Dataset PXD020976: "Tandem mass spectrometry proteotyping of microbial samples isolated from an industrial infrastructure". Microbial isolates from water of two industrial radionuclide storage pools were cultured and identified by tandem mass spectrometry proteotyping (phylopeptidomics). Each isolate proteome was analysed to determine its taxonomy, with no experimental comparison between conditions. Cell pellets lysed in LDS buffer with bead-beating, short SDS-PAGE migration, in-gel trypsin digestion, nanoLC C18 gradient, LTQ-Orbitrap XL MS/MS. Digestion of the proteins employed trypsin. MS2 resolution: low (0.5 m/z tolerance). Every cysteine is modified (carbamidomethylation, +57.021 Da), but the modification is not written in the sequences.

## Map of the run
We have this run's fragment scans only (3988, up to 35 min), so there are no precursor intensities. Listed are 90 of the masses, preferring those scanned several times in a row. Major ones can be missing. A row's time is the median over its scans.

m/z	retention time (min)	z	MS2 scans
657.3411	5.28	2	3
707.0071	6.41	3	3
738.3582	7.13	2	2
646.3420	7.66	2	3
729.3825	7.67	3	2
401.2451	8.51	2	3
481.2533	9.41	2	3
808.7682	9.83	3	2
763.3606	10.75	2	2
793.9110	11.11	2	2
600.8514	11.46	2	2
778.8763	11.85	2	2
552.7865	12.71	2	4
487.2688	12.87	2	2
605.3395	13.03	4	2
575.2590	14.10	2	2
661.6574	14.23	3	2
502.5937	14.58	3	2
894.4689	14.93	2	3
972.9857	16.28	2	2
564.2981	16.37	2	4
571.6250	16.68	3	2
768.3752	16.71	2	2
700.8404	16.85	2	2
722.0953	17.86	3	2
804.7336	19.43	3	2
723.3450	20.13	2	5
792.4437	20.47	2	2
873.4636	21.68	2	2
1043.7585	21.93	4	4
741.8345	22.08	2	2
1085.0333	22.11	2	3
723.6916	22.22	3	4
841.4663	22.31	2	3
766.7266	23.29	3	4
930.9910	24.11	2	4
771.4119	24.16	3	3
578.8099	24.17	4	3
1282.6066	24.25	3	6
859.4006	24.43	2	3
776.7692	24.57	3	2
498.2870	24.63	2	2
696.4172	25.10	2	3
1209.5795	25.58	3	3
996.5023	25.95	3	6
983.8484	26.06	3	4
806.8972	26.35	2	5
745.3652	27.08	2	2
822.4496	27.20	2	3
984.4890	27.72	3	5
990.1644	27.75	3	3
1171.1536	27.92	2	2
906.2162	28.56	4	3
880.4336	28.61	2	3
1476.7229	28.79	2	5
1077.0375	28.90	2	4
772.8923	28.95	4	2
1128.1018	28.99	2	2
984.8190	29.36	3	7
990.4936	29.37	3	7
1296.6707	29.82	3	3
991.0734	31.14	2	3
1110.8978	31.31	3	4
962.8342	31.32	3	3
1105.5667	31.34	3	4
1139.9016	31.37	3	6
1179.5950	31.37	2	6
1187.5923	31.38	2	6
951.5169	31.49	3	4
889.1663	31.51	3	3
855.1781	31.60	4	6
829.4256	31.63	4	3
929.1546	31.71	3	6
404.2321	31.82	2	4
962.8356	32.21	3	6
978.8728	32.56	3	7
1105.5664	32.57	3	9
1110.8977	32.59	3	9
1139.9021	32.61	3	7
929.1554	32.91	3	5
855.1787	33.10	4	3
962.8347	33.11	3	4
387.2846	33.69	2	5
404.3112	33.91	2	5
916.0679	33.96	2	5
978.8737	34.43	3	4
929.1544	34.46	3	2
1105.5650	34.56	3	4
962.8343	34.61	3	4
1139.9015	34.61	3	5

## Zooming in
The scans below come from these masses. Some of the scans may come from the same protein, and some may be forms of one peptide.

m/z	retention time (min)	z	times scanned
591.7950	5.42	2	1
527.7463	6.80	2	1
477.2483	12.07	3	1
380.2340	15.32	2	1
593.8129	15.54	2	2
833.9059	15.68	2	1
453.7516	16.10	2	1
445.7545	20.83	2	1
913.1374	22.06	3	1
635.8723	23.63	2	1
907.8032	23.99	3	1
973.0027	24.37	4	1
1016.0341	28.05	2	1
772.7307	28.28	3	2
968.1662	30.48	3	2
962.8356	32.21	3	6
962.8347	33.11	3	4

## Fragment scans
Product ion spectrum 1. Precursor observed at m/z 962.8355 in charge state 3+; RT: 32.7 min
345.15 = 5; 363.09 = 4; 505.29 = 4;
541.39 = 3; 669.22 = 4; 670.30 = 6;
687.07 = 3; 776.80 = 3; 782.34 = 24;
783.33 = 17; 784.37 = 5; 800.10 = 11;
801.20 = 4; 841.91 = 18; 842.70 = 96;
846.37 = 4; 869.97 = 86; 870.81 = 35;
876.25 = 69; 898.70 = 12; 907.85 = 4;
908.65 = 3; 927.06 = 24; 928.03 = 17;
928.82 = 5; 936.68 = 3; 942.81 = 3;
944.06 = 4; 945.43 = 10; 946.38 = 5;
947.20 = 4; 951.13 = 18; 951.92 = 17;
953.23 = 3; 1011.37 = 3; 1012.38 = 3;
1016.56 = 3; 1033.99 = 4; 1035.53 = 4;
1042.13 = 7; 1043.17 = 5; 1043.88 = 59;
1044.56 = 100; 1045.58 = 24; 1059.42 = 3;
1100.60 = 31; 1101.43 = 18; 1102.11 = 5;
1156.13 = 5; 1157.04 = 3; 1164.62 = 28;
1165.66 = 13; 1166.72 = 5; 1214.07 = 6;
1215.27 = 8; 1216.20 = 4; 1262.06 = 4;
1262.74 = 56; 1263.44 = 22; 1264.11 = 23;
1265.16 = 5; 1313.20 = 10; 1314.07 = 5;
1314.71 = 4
Interpreted peaks: y4 = 505.29, y7 = 846.37, y16^2 = 927.06, y18^2 = 1043.88, y19^2 = 1100.60, y20^2 = 1164.62, y21^2 = 1214.07, y22^2 = 1262.74, y23^2 = 1313.20, y23^3 = 876.25, b3 = 363.09, b3-18 = 345.15, b6-17 = 670.30, b7-18 = 782.34, b9-18 = 1016.56, y8 or b8-18 = 945.43
Call: FNTPVQIYAPFTYDAVNVIIDAMKR 90%
Source protein: ABC transporter substrate-binding protein (GJQ57_10240, A0A7X2HM36, Ralstonia pickettii)

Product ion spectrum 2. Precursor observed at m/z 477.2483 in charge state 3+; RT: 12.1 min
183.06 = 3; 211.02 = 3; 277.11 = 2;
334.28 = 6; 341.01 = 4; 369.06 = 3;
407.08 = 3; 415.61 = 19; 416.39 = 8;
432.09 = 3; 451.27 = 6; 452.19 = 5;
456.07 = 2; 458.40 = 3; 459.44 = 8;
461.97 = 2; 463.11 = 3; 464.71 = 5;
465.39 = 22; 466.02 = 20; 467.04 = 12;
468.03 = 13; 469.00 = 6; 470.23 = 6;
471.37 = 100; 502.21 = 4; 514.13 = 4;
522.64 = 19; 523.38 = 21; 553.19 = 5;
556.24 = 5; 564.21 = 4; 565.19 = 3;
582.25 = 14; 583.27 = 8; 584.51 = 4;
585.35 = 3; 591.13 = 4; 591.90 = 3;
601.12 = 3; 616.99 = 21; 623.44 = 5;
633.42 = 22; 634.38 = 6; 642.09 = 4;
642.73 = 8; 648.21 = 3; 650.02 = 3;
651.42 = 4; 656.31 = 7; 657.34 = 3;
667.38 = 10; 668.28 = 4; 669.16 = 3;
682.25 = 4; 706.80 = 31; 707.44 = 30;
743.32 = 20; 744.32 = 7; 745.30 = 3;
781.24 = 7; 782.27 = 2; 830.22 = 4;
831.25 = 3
Interpreted peaks: y4 = 553.19, y5 = 667.38, y8^2 = 522.64, y11^2 = 651.42, b6-18 = 582.25, b11-18^2 = 633.42, y6^2 or y10^3 = 415.61, precursor-18^3 = 471.37, y5 M+1 = 668.28
Call: QGSITLYNYKDK 99%
Source protein: ABC transporter substrate-binding protein (GJQ57_10240, A0A7X2HM36, Ralstonia pickettii)

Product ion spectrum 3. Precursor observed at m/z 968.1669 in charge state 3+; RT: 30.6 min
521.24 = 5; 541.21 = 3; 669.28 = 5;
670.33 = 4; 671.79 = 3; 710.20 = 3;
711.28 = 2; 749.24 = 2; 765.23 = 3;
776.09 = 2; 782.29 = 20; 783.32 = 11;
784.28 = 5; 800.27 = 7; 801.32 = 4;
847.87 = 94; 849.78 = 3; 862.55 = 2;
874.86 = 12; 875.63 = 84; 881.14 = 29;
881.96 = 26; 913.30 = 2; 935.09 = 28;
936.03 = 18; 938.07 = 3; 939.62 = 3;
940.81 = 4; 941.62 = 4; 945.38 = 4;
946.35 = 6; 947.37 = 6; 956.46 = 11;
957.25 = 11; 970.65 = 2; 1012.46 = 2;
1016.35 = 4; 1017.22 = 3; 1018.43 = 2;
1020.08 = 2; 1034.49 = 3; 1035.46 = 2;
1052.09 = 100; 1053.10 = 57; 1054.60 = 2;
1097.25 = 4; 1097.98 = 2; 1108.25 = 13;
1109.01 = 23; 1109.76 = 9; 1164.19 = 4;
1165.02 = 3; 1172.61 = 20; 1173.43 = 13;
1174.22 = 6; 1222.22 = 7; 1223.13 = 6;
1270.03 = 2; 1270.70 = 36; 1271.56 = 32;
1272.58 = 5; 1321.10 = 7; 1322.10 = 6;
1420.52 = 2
Compared with scan 1, the neutral mass is about 15.99 Da heavier. Moved by the same mass, divided by the ion's charge: scan 1's y4 to 521.24, y7 to 862.55, y16^2 to 935.09, y18^2 to 1052.09, y19^2 to 1109.01.
Interpreted peaks: y4 = 521.24, y7 = 862.55, y16^2 = 935.09, y18^2 = 1052.09, y19^2 = 1109.01, y20^2 = 1172.61, y21^2 = 1222.22, y22^2 = 1270.70, y22^3 = 847.87, y23^2 = 1321.10, y23^3 = 881.14, b9 = 1034.49, b5-18 = 541.21, b6-18 = 669.28, y20^3 or b7-18 = 782.29, b9 M+1 = 1035.46
Call: FNTPVQIYAPFTYDAVNVIIDAM(ox)KR 99%
Source protein: ABC transporter substrate-binding protein (GJQ57_10240, A0A7X2HM36, Ralstonia pickettii)

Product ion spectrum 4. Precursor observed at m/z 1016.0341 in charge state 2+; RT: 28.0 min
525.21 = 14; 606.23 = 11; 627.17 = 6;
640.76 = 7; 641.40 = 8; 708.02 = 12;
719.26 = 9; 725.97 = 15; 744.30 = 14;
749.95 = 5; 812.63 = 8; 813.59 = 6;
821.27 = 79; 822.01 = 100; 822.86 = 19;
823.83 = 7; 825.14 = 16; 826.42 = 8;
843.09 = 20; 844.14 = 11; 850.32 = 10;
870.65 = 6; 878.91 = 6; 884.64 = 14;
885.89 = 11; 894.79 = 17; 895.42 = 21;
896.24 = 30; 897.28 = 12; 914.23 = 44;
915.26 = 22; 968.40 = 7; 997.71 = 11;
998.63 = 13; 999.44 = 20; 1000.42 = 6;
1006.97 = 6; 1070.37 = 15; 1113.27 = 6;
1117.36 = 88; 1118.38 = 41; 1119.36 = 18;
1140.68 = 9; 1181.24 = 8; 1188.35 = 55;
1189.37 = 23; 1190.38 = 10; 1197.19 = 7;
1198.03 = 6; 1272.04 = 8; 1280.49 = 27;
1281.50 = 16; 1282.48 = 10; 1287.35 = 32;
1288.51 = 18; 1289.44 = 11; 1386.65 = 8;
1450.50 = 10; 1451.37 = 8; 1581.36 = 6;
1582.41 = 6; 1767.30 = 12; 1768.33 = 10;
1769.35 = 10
Interpreted peaks: y6 = 606.23, y7 = 719.26, y8 = 850.32, y11 = 1117.36, y12 = 1188.35, y13 = 1287.35, y14 = 1386.65, y17^2 = 821.27, y18^2 = 894.79, b8 = 843.09, b9 = 914.23, b12 = 1181.24, b6-18 = 627.17, b7-18 = 725.97, b8-18 = 825.14, b9-18 = 896.24, b7 or y15^2 = 744.30, precursor-18^2 = 1006.97, b8 M+1 = 844.14, b9-18 M+1 = 897.28, b9 M+1 = 915.26, y11 M+1 = 1118.38, y12 M+1 = 1189.37, y13 M+1 = 1288.51
Call: ELFPGTVVAPGLMIGATDSR 90%
Source protein: M20 family peptidase (GJQ57_16450, A0A7X2LAN7, Ralstonia pickettii)

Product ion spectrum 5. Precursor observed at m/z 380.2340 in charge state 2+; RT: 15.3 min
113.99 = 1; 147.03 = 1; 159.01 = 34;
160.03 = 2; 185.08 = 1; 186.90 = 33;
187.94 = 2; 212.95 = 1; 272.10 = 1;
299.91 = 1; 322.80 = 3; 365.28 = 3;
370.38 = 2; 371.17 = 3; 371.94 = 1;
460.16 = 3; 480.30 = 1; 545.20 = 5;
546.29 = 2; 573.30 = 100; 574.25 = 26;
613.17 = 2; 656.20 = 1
Interpreted peaks: y4 = 460.16, y5 = 573.30, b2 = 186.90, a2 = 159.01, precursor-18^2 = 371.17, y5 M+1 = 574.25
Call: SVLDVVK 90%
Source protein: ABC transporter substrate-binding protein (GJQ57_10240, A0A7X2HM36, Ralstonia pickettii)

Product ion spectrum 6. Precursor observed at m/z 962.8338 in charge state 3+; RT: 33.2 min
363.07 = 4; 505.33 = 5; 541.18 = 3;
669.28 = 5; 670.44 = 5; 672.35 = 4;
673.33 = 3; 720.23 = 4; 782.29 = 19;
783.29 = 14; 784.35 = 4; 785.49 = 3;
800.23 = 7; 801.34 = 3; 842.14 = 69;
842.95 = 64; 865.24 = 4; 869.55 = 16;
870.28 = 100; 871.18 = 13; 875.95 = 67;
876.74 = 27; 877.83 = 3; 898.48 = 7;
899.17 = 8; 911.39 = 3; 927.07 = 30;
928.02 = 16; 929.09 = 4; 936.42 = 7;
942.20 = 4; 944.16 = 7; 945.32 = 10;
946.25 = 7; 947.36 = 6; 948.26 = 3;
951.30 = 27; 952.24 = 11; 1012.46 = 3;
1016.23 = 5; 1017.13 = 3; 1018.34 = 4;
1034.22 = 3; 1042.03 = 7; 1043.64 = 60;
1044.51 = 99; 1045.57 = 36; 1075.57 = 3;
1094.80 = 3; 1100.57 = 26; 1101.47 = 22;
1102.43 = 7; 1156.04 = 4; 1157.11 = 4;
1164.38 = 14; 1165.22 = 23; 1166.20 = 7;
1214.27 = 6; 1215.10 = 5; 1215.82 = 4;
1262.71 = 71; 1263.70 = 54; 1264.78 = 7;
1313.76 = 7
The same precursor as scan 1. The peaks in common include scan 1's b3, y4, y16^2, y19^2, y20^2, y21^2, y22^2 and y23^3.
Interpreted peaks: y4 = 505.33, y16^2 = 927.07, y18^2 = 1044.51, y19^2 = 1100.57, y20^2 = 1164.38, y21^2 = 1214.27, y22^2 = 1262.71, y22^3 = 842.14, y23^3 = 875.95, b3 = 363.07, y15-18^2 = 869.55, b5-18 = 541.18, b6-18 = 669.28, b7-18 = 782.29, y8 or b8-18 = 945.32
Call: FNTPVQIYAPFTYDAVNVIIDAMKR 90%
Source protein: ABC transporter substrate-binding protein (GJQ57_10240, A0A7X2HM36, Ralstonia pickettii)

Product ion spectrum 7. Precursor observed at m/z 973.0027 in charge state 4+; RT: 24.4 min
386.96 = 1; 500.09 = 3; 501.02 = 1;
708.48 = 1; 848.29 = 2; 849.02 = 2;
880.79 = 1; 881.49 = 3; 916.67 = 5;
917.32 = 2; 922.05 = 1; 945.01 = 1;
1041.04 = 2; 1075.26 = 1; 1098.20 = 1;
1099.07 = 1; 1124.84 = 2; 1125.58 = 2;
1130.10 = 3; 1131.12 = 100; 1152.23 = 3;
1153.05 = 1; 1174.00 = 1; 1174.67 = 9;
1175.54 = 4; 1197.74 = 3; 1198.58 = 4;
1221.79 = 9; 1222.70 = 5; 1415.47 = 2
Interpreted peaks: b5 = 500.09, y34^3 or y22-18^2 = 1221.79, b5 M+1 = 501.02
Call: ILAAMPATNYNGVIGNIAFDDKGDLKQGSITLYNYK 60% / other 40%
Source protein: ABC transporter substrate-binding protein (GJQ57_10240, A0A7X2HM36, Ralstonia pickettii), if the peptide is right

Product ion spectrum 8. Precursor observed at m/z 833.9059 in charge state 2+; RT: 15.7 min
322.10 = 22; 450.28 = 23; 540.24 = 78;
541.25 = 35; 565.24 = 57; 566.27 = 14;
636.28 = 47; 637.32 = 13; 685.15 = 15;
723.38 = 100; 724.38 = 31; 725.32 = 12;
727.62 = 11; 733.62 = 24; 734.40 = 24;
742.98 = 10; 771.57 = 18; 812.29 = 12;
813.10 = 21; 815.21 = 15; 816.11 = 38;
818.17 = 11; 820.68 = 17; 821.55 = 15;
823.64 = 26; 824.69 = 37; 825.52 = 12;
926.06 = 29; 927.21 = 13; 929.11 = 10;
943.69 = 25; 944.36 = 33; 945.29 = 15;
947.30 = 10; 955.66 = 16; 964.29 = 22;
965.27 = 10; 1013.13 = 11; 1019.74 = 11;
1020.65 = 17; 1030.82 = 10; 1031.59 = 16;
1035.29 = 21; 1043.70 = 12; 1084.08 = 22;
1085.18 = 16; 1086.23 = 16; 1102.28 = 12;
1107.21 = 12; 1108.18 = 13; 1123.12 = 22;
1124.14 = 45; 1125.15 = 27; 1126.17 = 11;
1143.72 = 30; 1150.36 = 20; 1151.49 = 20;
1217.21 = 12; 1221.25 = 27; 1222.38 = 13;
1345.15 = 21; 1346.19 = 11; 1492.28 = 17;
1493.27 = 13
Interpreted peaks: y2 = 322.10, y3 = 450.28, y4 = 565.24, y5 = 636.28, y6 = 723.38, y8 = 964.29, y9 = 1035.29, y10 = 1150.36, b10 = 944.36, b11 = 1031.59, b12 = 1102.28, y8-17 = 947.30, b8-18 = 685.15, precursor-18^2 = 824.69, y4 M+1 = 566.27, y5 M+1 = 637.32, y6 M+1 = 724.38, b10 M+1 = 945.29, y8 M+1 = 965.27
Call: TVSSAADAQLSADQFR 99%
Source protein: M20 family peptidase (GJQ57_16450, A0A7X2LAN7, Ralstonia pickettii)

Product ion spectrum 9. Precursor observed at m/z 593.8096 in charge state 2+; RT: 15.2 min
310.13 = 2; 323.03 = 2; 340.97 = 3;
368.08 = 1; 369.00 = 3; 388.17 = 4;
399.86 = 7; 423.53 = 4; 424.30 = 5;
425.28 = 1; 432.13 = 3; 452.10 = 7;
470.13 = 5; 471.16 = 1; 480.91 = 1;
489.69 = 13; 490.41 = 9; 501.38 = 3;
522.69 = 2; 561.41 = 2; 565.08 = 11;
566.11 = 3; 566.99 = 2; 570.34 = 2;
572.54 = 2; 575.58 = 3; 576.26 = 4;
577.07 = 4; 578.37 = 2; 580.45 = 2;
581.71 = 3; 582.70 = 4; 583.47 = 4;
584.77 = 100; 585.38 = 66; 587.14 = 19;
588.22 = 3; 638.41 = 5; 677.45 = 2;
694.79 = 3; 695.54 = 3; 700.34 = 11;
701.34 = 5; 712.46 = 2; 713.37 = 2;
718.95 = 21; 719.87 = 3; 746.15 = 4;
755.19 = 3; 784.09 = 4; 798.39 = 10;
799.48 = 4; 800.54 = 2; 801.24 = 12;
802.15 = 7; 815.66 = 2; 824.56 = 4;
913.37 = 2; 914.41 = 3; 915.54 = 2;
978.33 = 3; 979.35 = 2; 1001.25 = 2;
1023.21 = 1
Interpreted peaks: y2 = 310.13, y3 = 424.30, y4 = 587.14, y5 = 700.34, y6 = 801.24, y7 = 914.41, b4-17 = 369.00, b5-17 = 470.13, precursor-18^2 = 584.77, y3 M+1 = 425.28, b5-17 M+1 = 471.16, y4 M+1 = 588.22, y5 M+1 = 701.34, y6 M+1 = 802.15, y7 M+1 = 915.54
Call: QGSITLYNYK 99%
Source protein: ABC transporter substrate-binding protein (GJQ57_10240, A0A7X2HM36, Ralstonia pickettii)

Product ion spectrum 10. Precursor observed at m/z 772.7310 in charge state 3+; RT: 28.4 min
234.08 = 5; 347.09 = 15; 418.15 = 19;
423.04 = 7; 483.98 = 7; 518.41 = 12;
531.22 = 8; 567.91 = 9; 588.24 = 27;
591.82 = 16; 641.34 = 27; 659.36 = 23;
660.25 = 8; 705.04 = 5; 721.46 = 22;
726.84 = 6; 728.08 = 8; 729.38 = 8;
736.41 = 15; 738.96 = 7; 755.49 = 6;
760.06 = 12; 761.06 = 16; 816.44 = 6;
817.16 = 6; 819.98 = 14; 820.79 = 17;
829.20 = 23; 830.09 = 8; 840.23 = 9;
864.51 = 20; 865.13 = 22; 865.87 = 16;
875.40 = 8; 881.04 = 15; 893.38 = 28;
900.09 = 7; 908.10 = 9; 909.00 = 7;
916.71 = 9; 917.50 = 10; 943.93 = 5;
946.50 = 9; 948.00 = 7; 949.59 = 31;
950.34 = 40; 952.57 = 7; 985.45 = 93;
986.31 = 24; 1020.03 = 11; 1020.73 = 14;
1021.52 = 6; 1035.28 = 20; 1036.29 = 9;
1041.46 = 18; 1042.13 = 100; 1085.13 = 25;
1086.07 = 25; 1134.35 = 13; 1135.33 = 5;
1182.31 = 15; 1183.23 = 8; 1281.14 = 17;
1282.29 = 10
Interpreted peaks: y2 = 234.08, y3 = 347.09, y4 = 418.15, y5 = 531.22, y6 = 588.24, y7 = 659.36, y9 = 875.40, y10 = 1035.28, y10^2 = 518.41, y11 = 1134.35, y11^2 = 567.91, y14^2 = 738.96, y18^2 = 916.71, y19^2 = 952.57, b9 = 840.23, b12^2 = 591.82, b14^2 = 721.46, b16^2 = 829.20, b17^2 = 865.13, b18^2 = 893.38, b19^2 = 950.34, b20^2 = 985.45, b21^2 = 1042.13, b13^2 or y7-18 = 641.34, y7 M+1 = 660.25, y10 M+1 = 1036.29, y11 M+1 = 1135.33
Call: VAELAGDAIDNIVCSEAGLALSK 99%
Source protein: ABC transporter substrate-binding protein (GJQ57_10240, A0A7X2HM36, Ralstonia pickettii)

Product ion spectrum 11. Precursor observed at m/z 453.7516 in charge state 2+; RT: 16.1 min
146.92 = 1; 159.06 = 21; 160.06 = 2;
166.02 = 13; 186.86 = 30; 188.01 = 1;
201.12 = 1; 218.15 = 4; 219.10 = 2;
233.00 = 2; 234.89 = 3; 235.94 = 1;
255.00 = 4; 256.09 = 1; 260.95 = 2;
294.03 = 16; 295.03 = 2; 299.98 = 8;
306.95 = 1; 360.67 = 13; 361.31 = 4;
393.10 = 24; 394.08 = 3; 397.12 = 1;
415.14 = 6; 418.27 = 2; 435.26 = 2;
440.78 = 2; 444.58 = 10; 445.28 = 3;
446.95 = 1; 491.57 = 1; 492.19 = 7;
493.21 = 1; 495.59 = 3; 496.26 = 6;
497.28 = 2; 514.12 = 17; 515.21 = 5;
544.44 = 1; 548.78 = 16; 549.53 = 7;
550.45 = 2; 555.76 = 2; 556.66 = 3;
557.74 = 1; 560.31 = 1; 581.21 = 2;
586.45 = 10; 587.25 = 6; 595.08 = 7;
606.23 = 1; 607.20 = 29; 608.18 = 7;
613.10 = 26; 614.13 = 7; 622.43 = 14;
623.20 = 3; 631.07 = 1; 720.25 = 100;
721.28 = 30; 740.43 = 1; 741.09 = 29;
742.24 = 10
Compared with scan 5, this peptide measures about 147.04 Da heavier. The peaks in common include scan 5's b2. Shifted by that mass: that scan's y4 to 607.20 (y5 here), y5 to 720.25 (y6 here).
Interpreted peaks: y1 = 166.02, y2 = 294.03, y3 = 393.10, y4 = 492.19, y5 = 607.20, y6 = 720.25, y6^2 = 360.67, b2 = 186.86, b3 = 299.98, b4 = 415.14, b5 = 514.12, b6 = 613.10, b5-18 = 496.26, a2 = 159.06, precursor-18^2 = 444.58, y3 M+1 = 394.08, y4 M+1 = 493.21, b5-18 M+1 = 497.28, b5 M+1 = 515.21, y5 M+1 = 608.18, b6 M+1 = 614.13, y6 M+1 = 721.28
Call: SVLDVVKM(ox) 99%
Source protein: ABC transporter substrate-binding protein (GJQ57_10240, A0A7X2HM36, Ralstonia pickettii)

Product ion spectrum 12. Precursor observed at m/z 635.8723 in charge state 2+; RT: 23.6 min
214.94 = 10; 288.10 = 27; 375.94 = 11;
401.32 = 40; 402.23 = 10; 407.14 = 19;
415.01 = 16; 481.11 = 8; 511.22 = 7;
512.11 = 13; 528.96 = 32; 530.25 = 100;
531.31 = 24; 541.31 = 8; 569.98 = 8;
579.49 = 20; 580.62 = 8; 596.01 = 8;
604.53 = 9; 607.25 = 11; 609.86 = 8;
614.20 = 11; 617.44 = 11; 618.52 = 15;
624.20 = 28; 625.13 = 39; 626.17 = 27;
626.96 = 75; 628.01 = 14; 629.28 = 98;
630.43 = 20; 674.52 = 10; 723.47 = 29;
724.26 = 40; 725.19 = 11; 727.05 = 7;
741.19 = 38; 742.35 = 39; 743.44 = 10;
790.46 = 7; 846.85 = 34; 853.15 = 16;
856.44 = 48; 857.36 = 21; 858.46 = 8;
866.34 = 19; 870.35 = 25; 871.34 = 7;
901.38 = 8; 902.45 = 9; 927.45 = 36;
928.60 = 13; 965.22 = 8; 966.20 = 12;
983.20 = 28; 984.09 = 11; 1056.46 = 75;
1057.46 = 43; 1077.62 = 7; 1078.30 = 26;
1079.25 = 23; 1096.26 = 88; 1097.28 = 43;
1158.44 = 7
Interpreted peaks: y2 = 288.10, y3 = 401.32, y4 = 530.25, y5 = 629.28, y6 = 742.35, y7 = 856.44, y8 = 927.45, y9 = 1056.46, y9^2 = 528.96, y10^2 = 579.49, b2 = 214.94, b4 = 415.01, b7 = 741.19, b8 = 870.35, b5-18 = 511.22, b5-17 = 512.11, b6-18 = 624.20, b7-17 = 724.26, a6 = 614.20, precursor-18^2 = 626.96, y3 M+1 = 402.23, y4 M+1 = 531.31, y5 M+1 = 630.43, b7-17 M+1 = 725.19, y6 M+1 = 743.44, y7 M+1 = 857.36, b8 M+1 = 871.34, y8 M+1 = 928.60, y9 M+1 = 1057.46
Call: ITEANLVELIR 99%
Source protein: M20 family peptidase (GJQ57_16450, A0A7X2LAN7, Ralstonia pickettii)

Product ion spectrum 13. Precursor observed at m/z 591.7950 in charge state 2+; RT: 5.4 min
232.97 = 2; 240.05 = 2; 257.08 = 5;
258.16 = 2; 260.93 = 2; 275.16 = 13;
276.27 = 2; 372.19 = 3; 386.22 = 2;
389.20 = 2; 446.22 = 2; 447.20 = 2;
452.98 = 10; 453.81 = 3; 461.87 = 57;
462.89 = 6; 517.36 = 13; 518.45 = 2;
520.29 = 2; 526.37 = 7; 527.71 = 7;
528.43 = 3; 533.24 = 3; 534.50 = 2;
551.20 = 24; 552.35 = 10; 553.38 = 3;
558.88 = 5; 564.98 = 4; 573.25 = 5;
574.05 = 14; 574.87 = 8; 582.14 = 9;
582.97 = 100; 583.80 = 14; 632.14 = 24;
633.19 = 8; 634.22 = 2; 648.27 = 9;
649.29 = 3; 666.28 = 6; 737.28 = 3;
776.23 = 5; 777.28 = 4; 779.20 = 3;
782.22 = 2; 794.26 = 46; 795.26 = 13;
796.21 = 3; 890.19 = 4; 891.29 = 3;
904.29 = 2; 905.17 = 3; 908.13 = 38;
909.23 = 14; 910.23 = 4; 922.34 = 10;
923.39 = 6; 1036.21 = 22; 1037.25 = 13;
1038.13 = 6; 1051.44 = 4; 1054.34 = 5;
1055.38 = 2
Interpreted peaks: y2 = 275.16, y4 = 551.20, y5 = 666.28, y6 = 737.28, y7 = 794.26, y8 = 922.34, y8^2 = 461.87, y9 = 1051.44, b2 = 260.93, b4 = 446.22, b6 = 632.14, b7 = 779.20, b8 = 908.13, b9 = 1036.21, y2-18 = 257.08, y3-18 = 386.22, y4-18 = 533.24, y5-18 = 648.27, y7-18 = 776.23, y8-18 = 904.29, b3-17 = 372.19, b8-18 = 890.19, a2 = 232.97, b5 or y9-18^2 = 517.36, precursor-18^2 = 582.97, y4 M+1 = 552.35, b6 M+1 = 633.19, y7 M+1 = 795.26, b8 M+1 = 909.23, y8 M+1 = 923.39, b9 M+1 = 1037.25
Call: MEKGADFEKK 99%
Source protein: ABC transporter substrate-binding protein (GJQ57_10240, A0A7X2HM36, Ralstonia pickettii)

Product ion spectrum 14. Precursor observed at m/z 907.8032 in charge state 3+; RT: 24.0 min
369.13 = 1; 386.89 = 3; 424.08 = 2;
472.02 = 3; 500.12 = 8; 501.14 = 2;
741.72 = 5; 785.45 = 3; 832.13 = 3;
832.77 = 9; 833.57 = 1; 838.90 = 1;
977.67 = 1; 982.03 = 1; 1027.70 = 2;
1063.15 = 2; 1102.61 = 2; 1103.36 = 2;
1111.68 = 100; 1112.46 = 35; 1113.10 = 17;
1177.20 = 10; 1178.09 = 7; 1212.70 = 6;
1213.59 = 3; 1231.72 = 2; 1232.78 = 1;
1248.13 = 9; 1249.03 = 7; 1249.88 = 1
Interpreted peaks: y21^2 = 1111.68, y21^3 = 741.72, y22^2 = 1177.20, y22^3 = 785.45, y23^2 = 1212.70, y24^2 = 1248.13, y24^3 = 832.77, b5 = 500.12, y21-18^2 = 1102.61, b5 M+1 = 501.14
Call: ILAAMPATNYNGVIGNIAFDDKGDLK 90%
Source protein: ABC transporter substrate-binding protein (GJQ57_10240, A0A7X2HM36, Ralstonia pickettii)

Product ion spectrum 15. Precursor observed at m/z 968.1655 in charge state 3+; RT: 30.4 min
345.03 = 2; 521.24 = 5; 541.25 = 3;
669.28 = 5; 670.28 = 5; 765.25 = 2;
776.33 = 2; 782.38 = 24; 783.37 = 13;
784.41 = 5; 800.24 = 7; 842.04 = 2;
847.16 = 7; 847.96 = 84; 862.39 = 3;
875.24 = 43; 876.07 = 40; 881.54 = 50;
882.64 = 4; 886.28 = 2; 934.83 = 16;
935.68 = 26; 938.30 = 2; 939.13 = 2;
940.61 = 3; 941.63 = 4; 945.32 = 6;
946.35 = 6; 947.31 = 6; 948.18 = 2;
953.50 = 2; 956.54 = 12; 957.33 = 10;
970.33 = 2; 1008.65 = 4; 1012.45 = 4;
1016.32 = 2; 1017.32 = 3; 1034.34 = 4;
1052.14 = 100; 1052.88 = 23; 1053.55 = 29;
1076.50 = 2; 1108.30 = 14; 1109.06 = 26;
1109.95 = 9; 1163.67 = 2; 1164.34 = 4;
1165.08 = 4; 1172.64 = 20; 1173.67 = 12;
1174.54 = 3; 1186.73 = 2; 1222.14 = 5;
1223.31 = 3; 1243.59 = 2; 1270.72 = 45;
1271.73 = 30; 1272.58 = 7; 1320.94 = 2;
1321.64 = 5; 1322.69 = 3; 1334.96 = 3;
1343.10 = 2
Same precursor as scan 3 and at about the same time. The peaks in common include that scan's y7, y16^2, y18^2, y19^2, y20^2, y21^2, y22^2 and y23^3.
Interpreted peaks: y4 = 521.24, y7 = 862.39, y16^2 = 934.83, y18^2 = 1052.14, y19^2 = 1109.06, y20^2 = 1172.64, y21^2 = 1222.14, y22^2 = 1270.72, y23^3 = 881.54, y23-18^3 = 875.24, b5-18 = 541.25, b6-18 = 669.28, b7-18 or y20^3 = 782.38
Call: FNTPVQIYAPFTYDAVNVIIDAM(ox)KR 99%
Source protein: ABC transporter substrate-binding protein (GJQ57_10240, A0A7X2HM36, Ralstonia pickettii)

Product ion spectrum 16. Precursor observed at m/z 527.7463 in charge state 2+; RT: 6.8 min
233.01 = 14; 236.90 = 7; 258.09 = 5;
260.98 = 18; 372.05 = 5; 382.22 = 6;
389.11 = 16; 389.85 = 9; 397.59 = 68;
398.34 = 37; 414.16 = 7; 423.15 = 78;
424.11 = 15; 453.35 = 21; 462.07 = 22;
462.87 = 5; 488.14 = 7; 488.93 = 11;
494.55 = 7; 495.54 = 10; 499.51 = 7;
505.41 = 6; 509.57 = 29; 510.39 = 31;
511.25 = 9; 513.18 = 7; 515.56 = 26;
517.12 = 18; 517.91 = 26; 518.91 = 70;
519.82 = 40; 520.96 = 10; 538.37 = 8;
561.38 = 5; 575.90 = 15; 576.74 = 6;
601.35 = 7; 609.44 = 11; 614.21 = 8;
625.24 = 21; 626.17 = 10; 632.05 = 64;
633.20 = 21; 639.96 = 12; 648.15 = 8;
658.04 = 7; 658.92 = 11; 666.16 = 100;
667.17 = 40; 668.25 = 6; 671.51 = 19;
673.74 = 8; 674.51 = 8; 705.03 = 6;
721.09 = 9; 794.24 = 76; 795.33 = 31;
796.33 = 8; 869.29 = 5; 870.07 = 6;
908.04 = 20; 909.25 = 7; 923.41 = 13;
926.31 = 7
Compared with scan 13, the neutral mass is about 128.10 Da lighter. Shared peaks include that scan's b2 and b6. Moved by the same mass, divided by the ion's charge: scan 13's y4 to 423.15 (y3 here), y7 to 666.16 (y6 here), y8 to 794.24 (y7 here), y8^2 to 397.59 (y7^2 here), y9 to 923.41 (y8 here).
Interpreted peaks: y3 = 423.15, y6 = 666.16, y7 = 794.24, y7^2 = 397.59, y8 = 923.41, y8^2 = 462.07, b2 = 260.98, b3 = 389.11, b5 = 517.12, b6 = 632.05, y2-18 = 258.09, y6-18 = 648.15, b3-17 = 372.05, b6-18 = 614.21, a2 = 233.01, precursor-18^2 = 518.91, y3 M+1 = 424.11, b6 M+1 = 633.20, y6 M+1 = 667.17, y7 M+1 = 795.33
Call: MEKGADFEK 99%
Source protein: ABC transporter substrate-binding protein (GJQ57_10240, A0A7X2HM36, Ralstonia pickettii)

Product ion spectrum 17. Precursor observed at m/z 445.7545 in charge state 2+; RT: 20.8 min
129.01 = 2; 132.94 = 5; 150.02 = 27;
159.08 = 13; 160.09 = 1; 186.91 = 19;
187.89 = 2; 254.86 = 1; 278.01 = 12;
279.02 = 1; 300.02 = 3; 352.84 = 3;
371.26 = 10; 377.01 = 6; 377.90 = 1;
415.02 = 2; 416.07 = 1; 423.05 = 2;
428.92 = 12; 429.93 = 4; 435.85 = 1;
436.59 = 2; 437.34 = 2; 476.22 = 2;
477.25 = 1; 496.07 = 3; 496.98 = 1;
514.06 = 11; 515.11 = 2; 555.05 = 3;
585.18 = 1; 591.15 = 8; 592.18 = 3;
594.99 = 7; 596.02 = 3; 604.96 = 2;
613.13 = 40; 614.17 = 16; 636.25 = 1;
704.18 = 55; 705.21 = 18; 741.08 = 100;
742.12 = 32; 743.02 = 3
Compared with scan 11, the neutral mass is about 15.99 Da lighter. Shared peaks include scan 11's b2, b3, b4, b5 and b6. Moved by the same mass: that scan's y1 to 150.02, y2 to 278.01, y3 to 377.01, y4 to 476.22, y5 to 591.15.
Interpreted peaks: y1 = 150.02, y2 = 278.01, y3 = 377.01, y4 = 476.22, y5 = 591.15, y6 = 704.18, b2 = 186.91, b3 = 300.02, b4 = 415.02, b5 = 514.06, b6 = 613.13, b7 = 741.08, b7^2 = 371.26, b5-18 = 496.07, precursor-18^2 = 436.59, y3 M+1 = 377.90, y4 M+1 = 477.25, b5-18 M+1 = 496.98, b5 M+1 = 515.11, y5 M+1 = 592.18, b6 M+1 = 614.17, y6 M+1 = 705.21, b7 M+1 = 742.12
Call: SVLDVVKM 99%
Source protein: ABC transporter substrate-binding protein (GJQ57_10240, A0A7X2HM36, Ralstonia pickettii)

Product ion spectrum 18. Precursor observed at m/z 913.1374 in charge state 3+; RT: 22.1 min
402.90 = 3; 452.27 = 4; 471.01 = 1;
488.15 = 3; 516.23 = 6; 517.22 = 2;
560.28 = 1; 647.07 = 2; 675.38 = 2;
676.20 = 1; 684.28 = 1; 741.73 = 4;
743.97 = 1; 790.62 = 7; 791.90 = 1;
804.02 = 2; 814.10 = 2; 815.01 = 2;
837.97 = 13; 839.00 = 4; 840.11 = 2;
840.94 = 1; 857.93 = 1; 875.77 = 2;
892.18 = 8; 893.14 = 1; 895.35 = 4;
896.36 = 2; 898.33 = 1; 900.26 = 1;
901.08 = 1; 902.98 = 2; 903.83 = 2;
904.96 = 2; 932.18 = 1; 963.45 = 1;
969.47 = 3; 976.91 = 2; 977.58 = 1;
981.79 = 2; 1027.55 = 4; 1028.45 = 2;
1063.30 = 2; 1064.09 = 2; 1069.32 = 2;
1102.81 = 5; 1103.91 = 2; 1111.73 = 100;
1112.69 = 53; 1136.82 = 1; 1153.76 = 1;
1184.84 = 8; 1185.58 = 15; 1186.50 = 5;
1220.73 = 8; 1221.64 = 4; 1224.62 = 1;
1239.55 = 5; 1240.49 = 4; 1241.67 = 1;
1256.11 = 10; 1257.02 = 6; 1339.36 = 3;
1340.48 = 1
Compared with scan 14, the neutral mass is about 16.00 Da heavier. The peaks in common include that scan's y21^2. Moved by the same mass, divided by the ion's charge: scan 14's b5 to 516.23, y22^2 to 1184.84, y23^2 to 1220.73, y24^2 to 1256.11, y24^3 to 837.97.
Interpreted peaks: y18^2 = 976.91, y19^2 = 1027.55, y21^2 = 1111.73, y22^2 = 1184.84, y23^2 = 1220.73, y24^2 = 1256.11, y24^3 = 837.97, b5 = 516.23, b24^2 = 1239.55, b18-18^2 = 892.18, b5 M+1 = 517.22
Call: ILAAM(ox)PATNYNGVIGNIAFDDKGDLK 99%
Source protein: ABC transporter substrate-binding protein (GJQ57_10240, A0A7X2HM36, Ralstonia pickettii)

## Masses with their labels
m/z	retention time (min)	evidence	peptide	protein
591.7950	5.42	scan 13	MEKGADFEKK	ABC transporter substrate-binding protein (A0A7X2HM36)
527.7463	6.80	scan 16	MEKGADFEK	ABC transporter substrate-binding protein (A0A7X2HM36)
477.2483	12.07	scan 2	QGSITLYNYKDK	ABC transporter substrate-binding protein (A0A7X2HM36)
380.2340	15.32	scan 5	SVLDVVK	ABC transporter substrate-binding protein (A0A7X2HM36)
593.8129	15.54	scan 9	QGSITLYNYK	ABC transporter substrate-binding protein (A0A7X2HM36)
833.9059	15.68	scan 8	TVSSAADAQLSADQFR	M20 family peptidase (A0A7X2LAN7)
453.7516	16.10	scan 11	SVLDVVKM(ox)	ABC transporter substrate-binding protein (A0A7X2HM36)
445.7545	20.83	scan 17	SVLDVVKM	ABC transporter substrate-binding protein (A0A7X2HM36)
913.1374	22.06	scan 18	ILAAM(ox)PATNYNGVIGNIAFDDKGDLK	ABC transporter substrate-binding protein (A0A7X2HM36)
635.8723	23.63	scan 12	ITEANLVELIR	M20 family peptidase (A0A7X2LAN7)
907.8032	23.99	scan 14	ILAAMPATNYNGVIGNIAFDDKGDLK	ABC transporter substrate-binding protein (A0A7X2HM36)
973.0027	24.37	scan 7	ILAAMPATNYNGVIGNIAFDDKGDLKQGSITLYNYK (uncertain)	ABC transporter substrate-binding protein (A0A7X2HM36), if the peptide is right
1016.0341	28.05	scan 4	ELFPGTVVAPGLMIGATDSR	M20 family peptidase (A0A7X2LAN7)
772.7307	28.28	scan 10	VAELAGDAIDNIVCSEAGLALSK	ABC transporter substrate-binding protein (A0A7X2HM36)
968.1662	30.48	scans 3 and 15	FNTPVQIYAPFTYDAVNVIIDAM(ox)KR	ABC transporter substrate-binding protein (A0A7X2HM36)
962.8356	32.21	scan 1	FNTPVQIYAPFTYDAVNVIIDAMKR	ABC transporter substrate-binding protein (A0A7X2HM36)
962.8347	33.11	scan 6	FNTPVQIYAPFTYDAVNVIIDAMKR	ABC transporter substrate-binding protein (A0A7X2HM36)

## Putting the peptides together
- Scans 1, 2, 3, 5, 6, 9, 10, 11, 13, 14, 15, 16, 17 and 18: 9 peptides of ABC transporter substrate-binding protein (GJQ57_10240, A0A7X2HM36, Ralstonia pickettii). These scans cover residues 285-317, 322-346, 355-392 and 395-402 of its 402 residues. Scan 7 may belong here too.
- Scans 4, 8 and 12: 3 peptides of M20 family peptidase (GJQ57_16450, A0A7X2LAN7, Ralstonia pickettii). These scans cover residues 73-88, 435-454 and 486-496 of its 508 residues.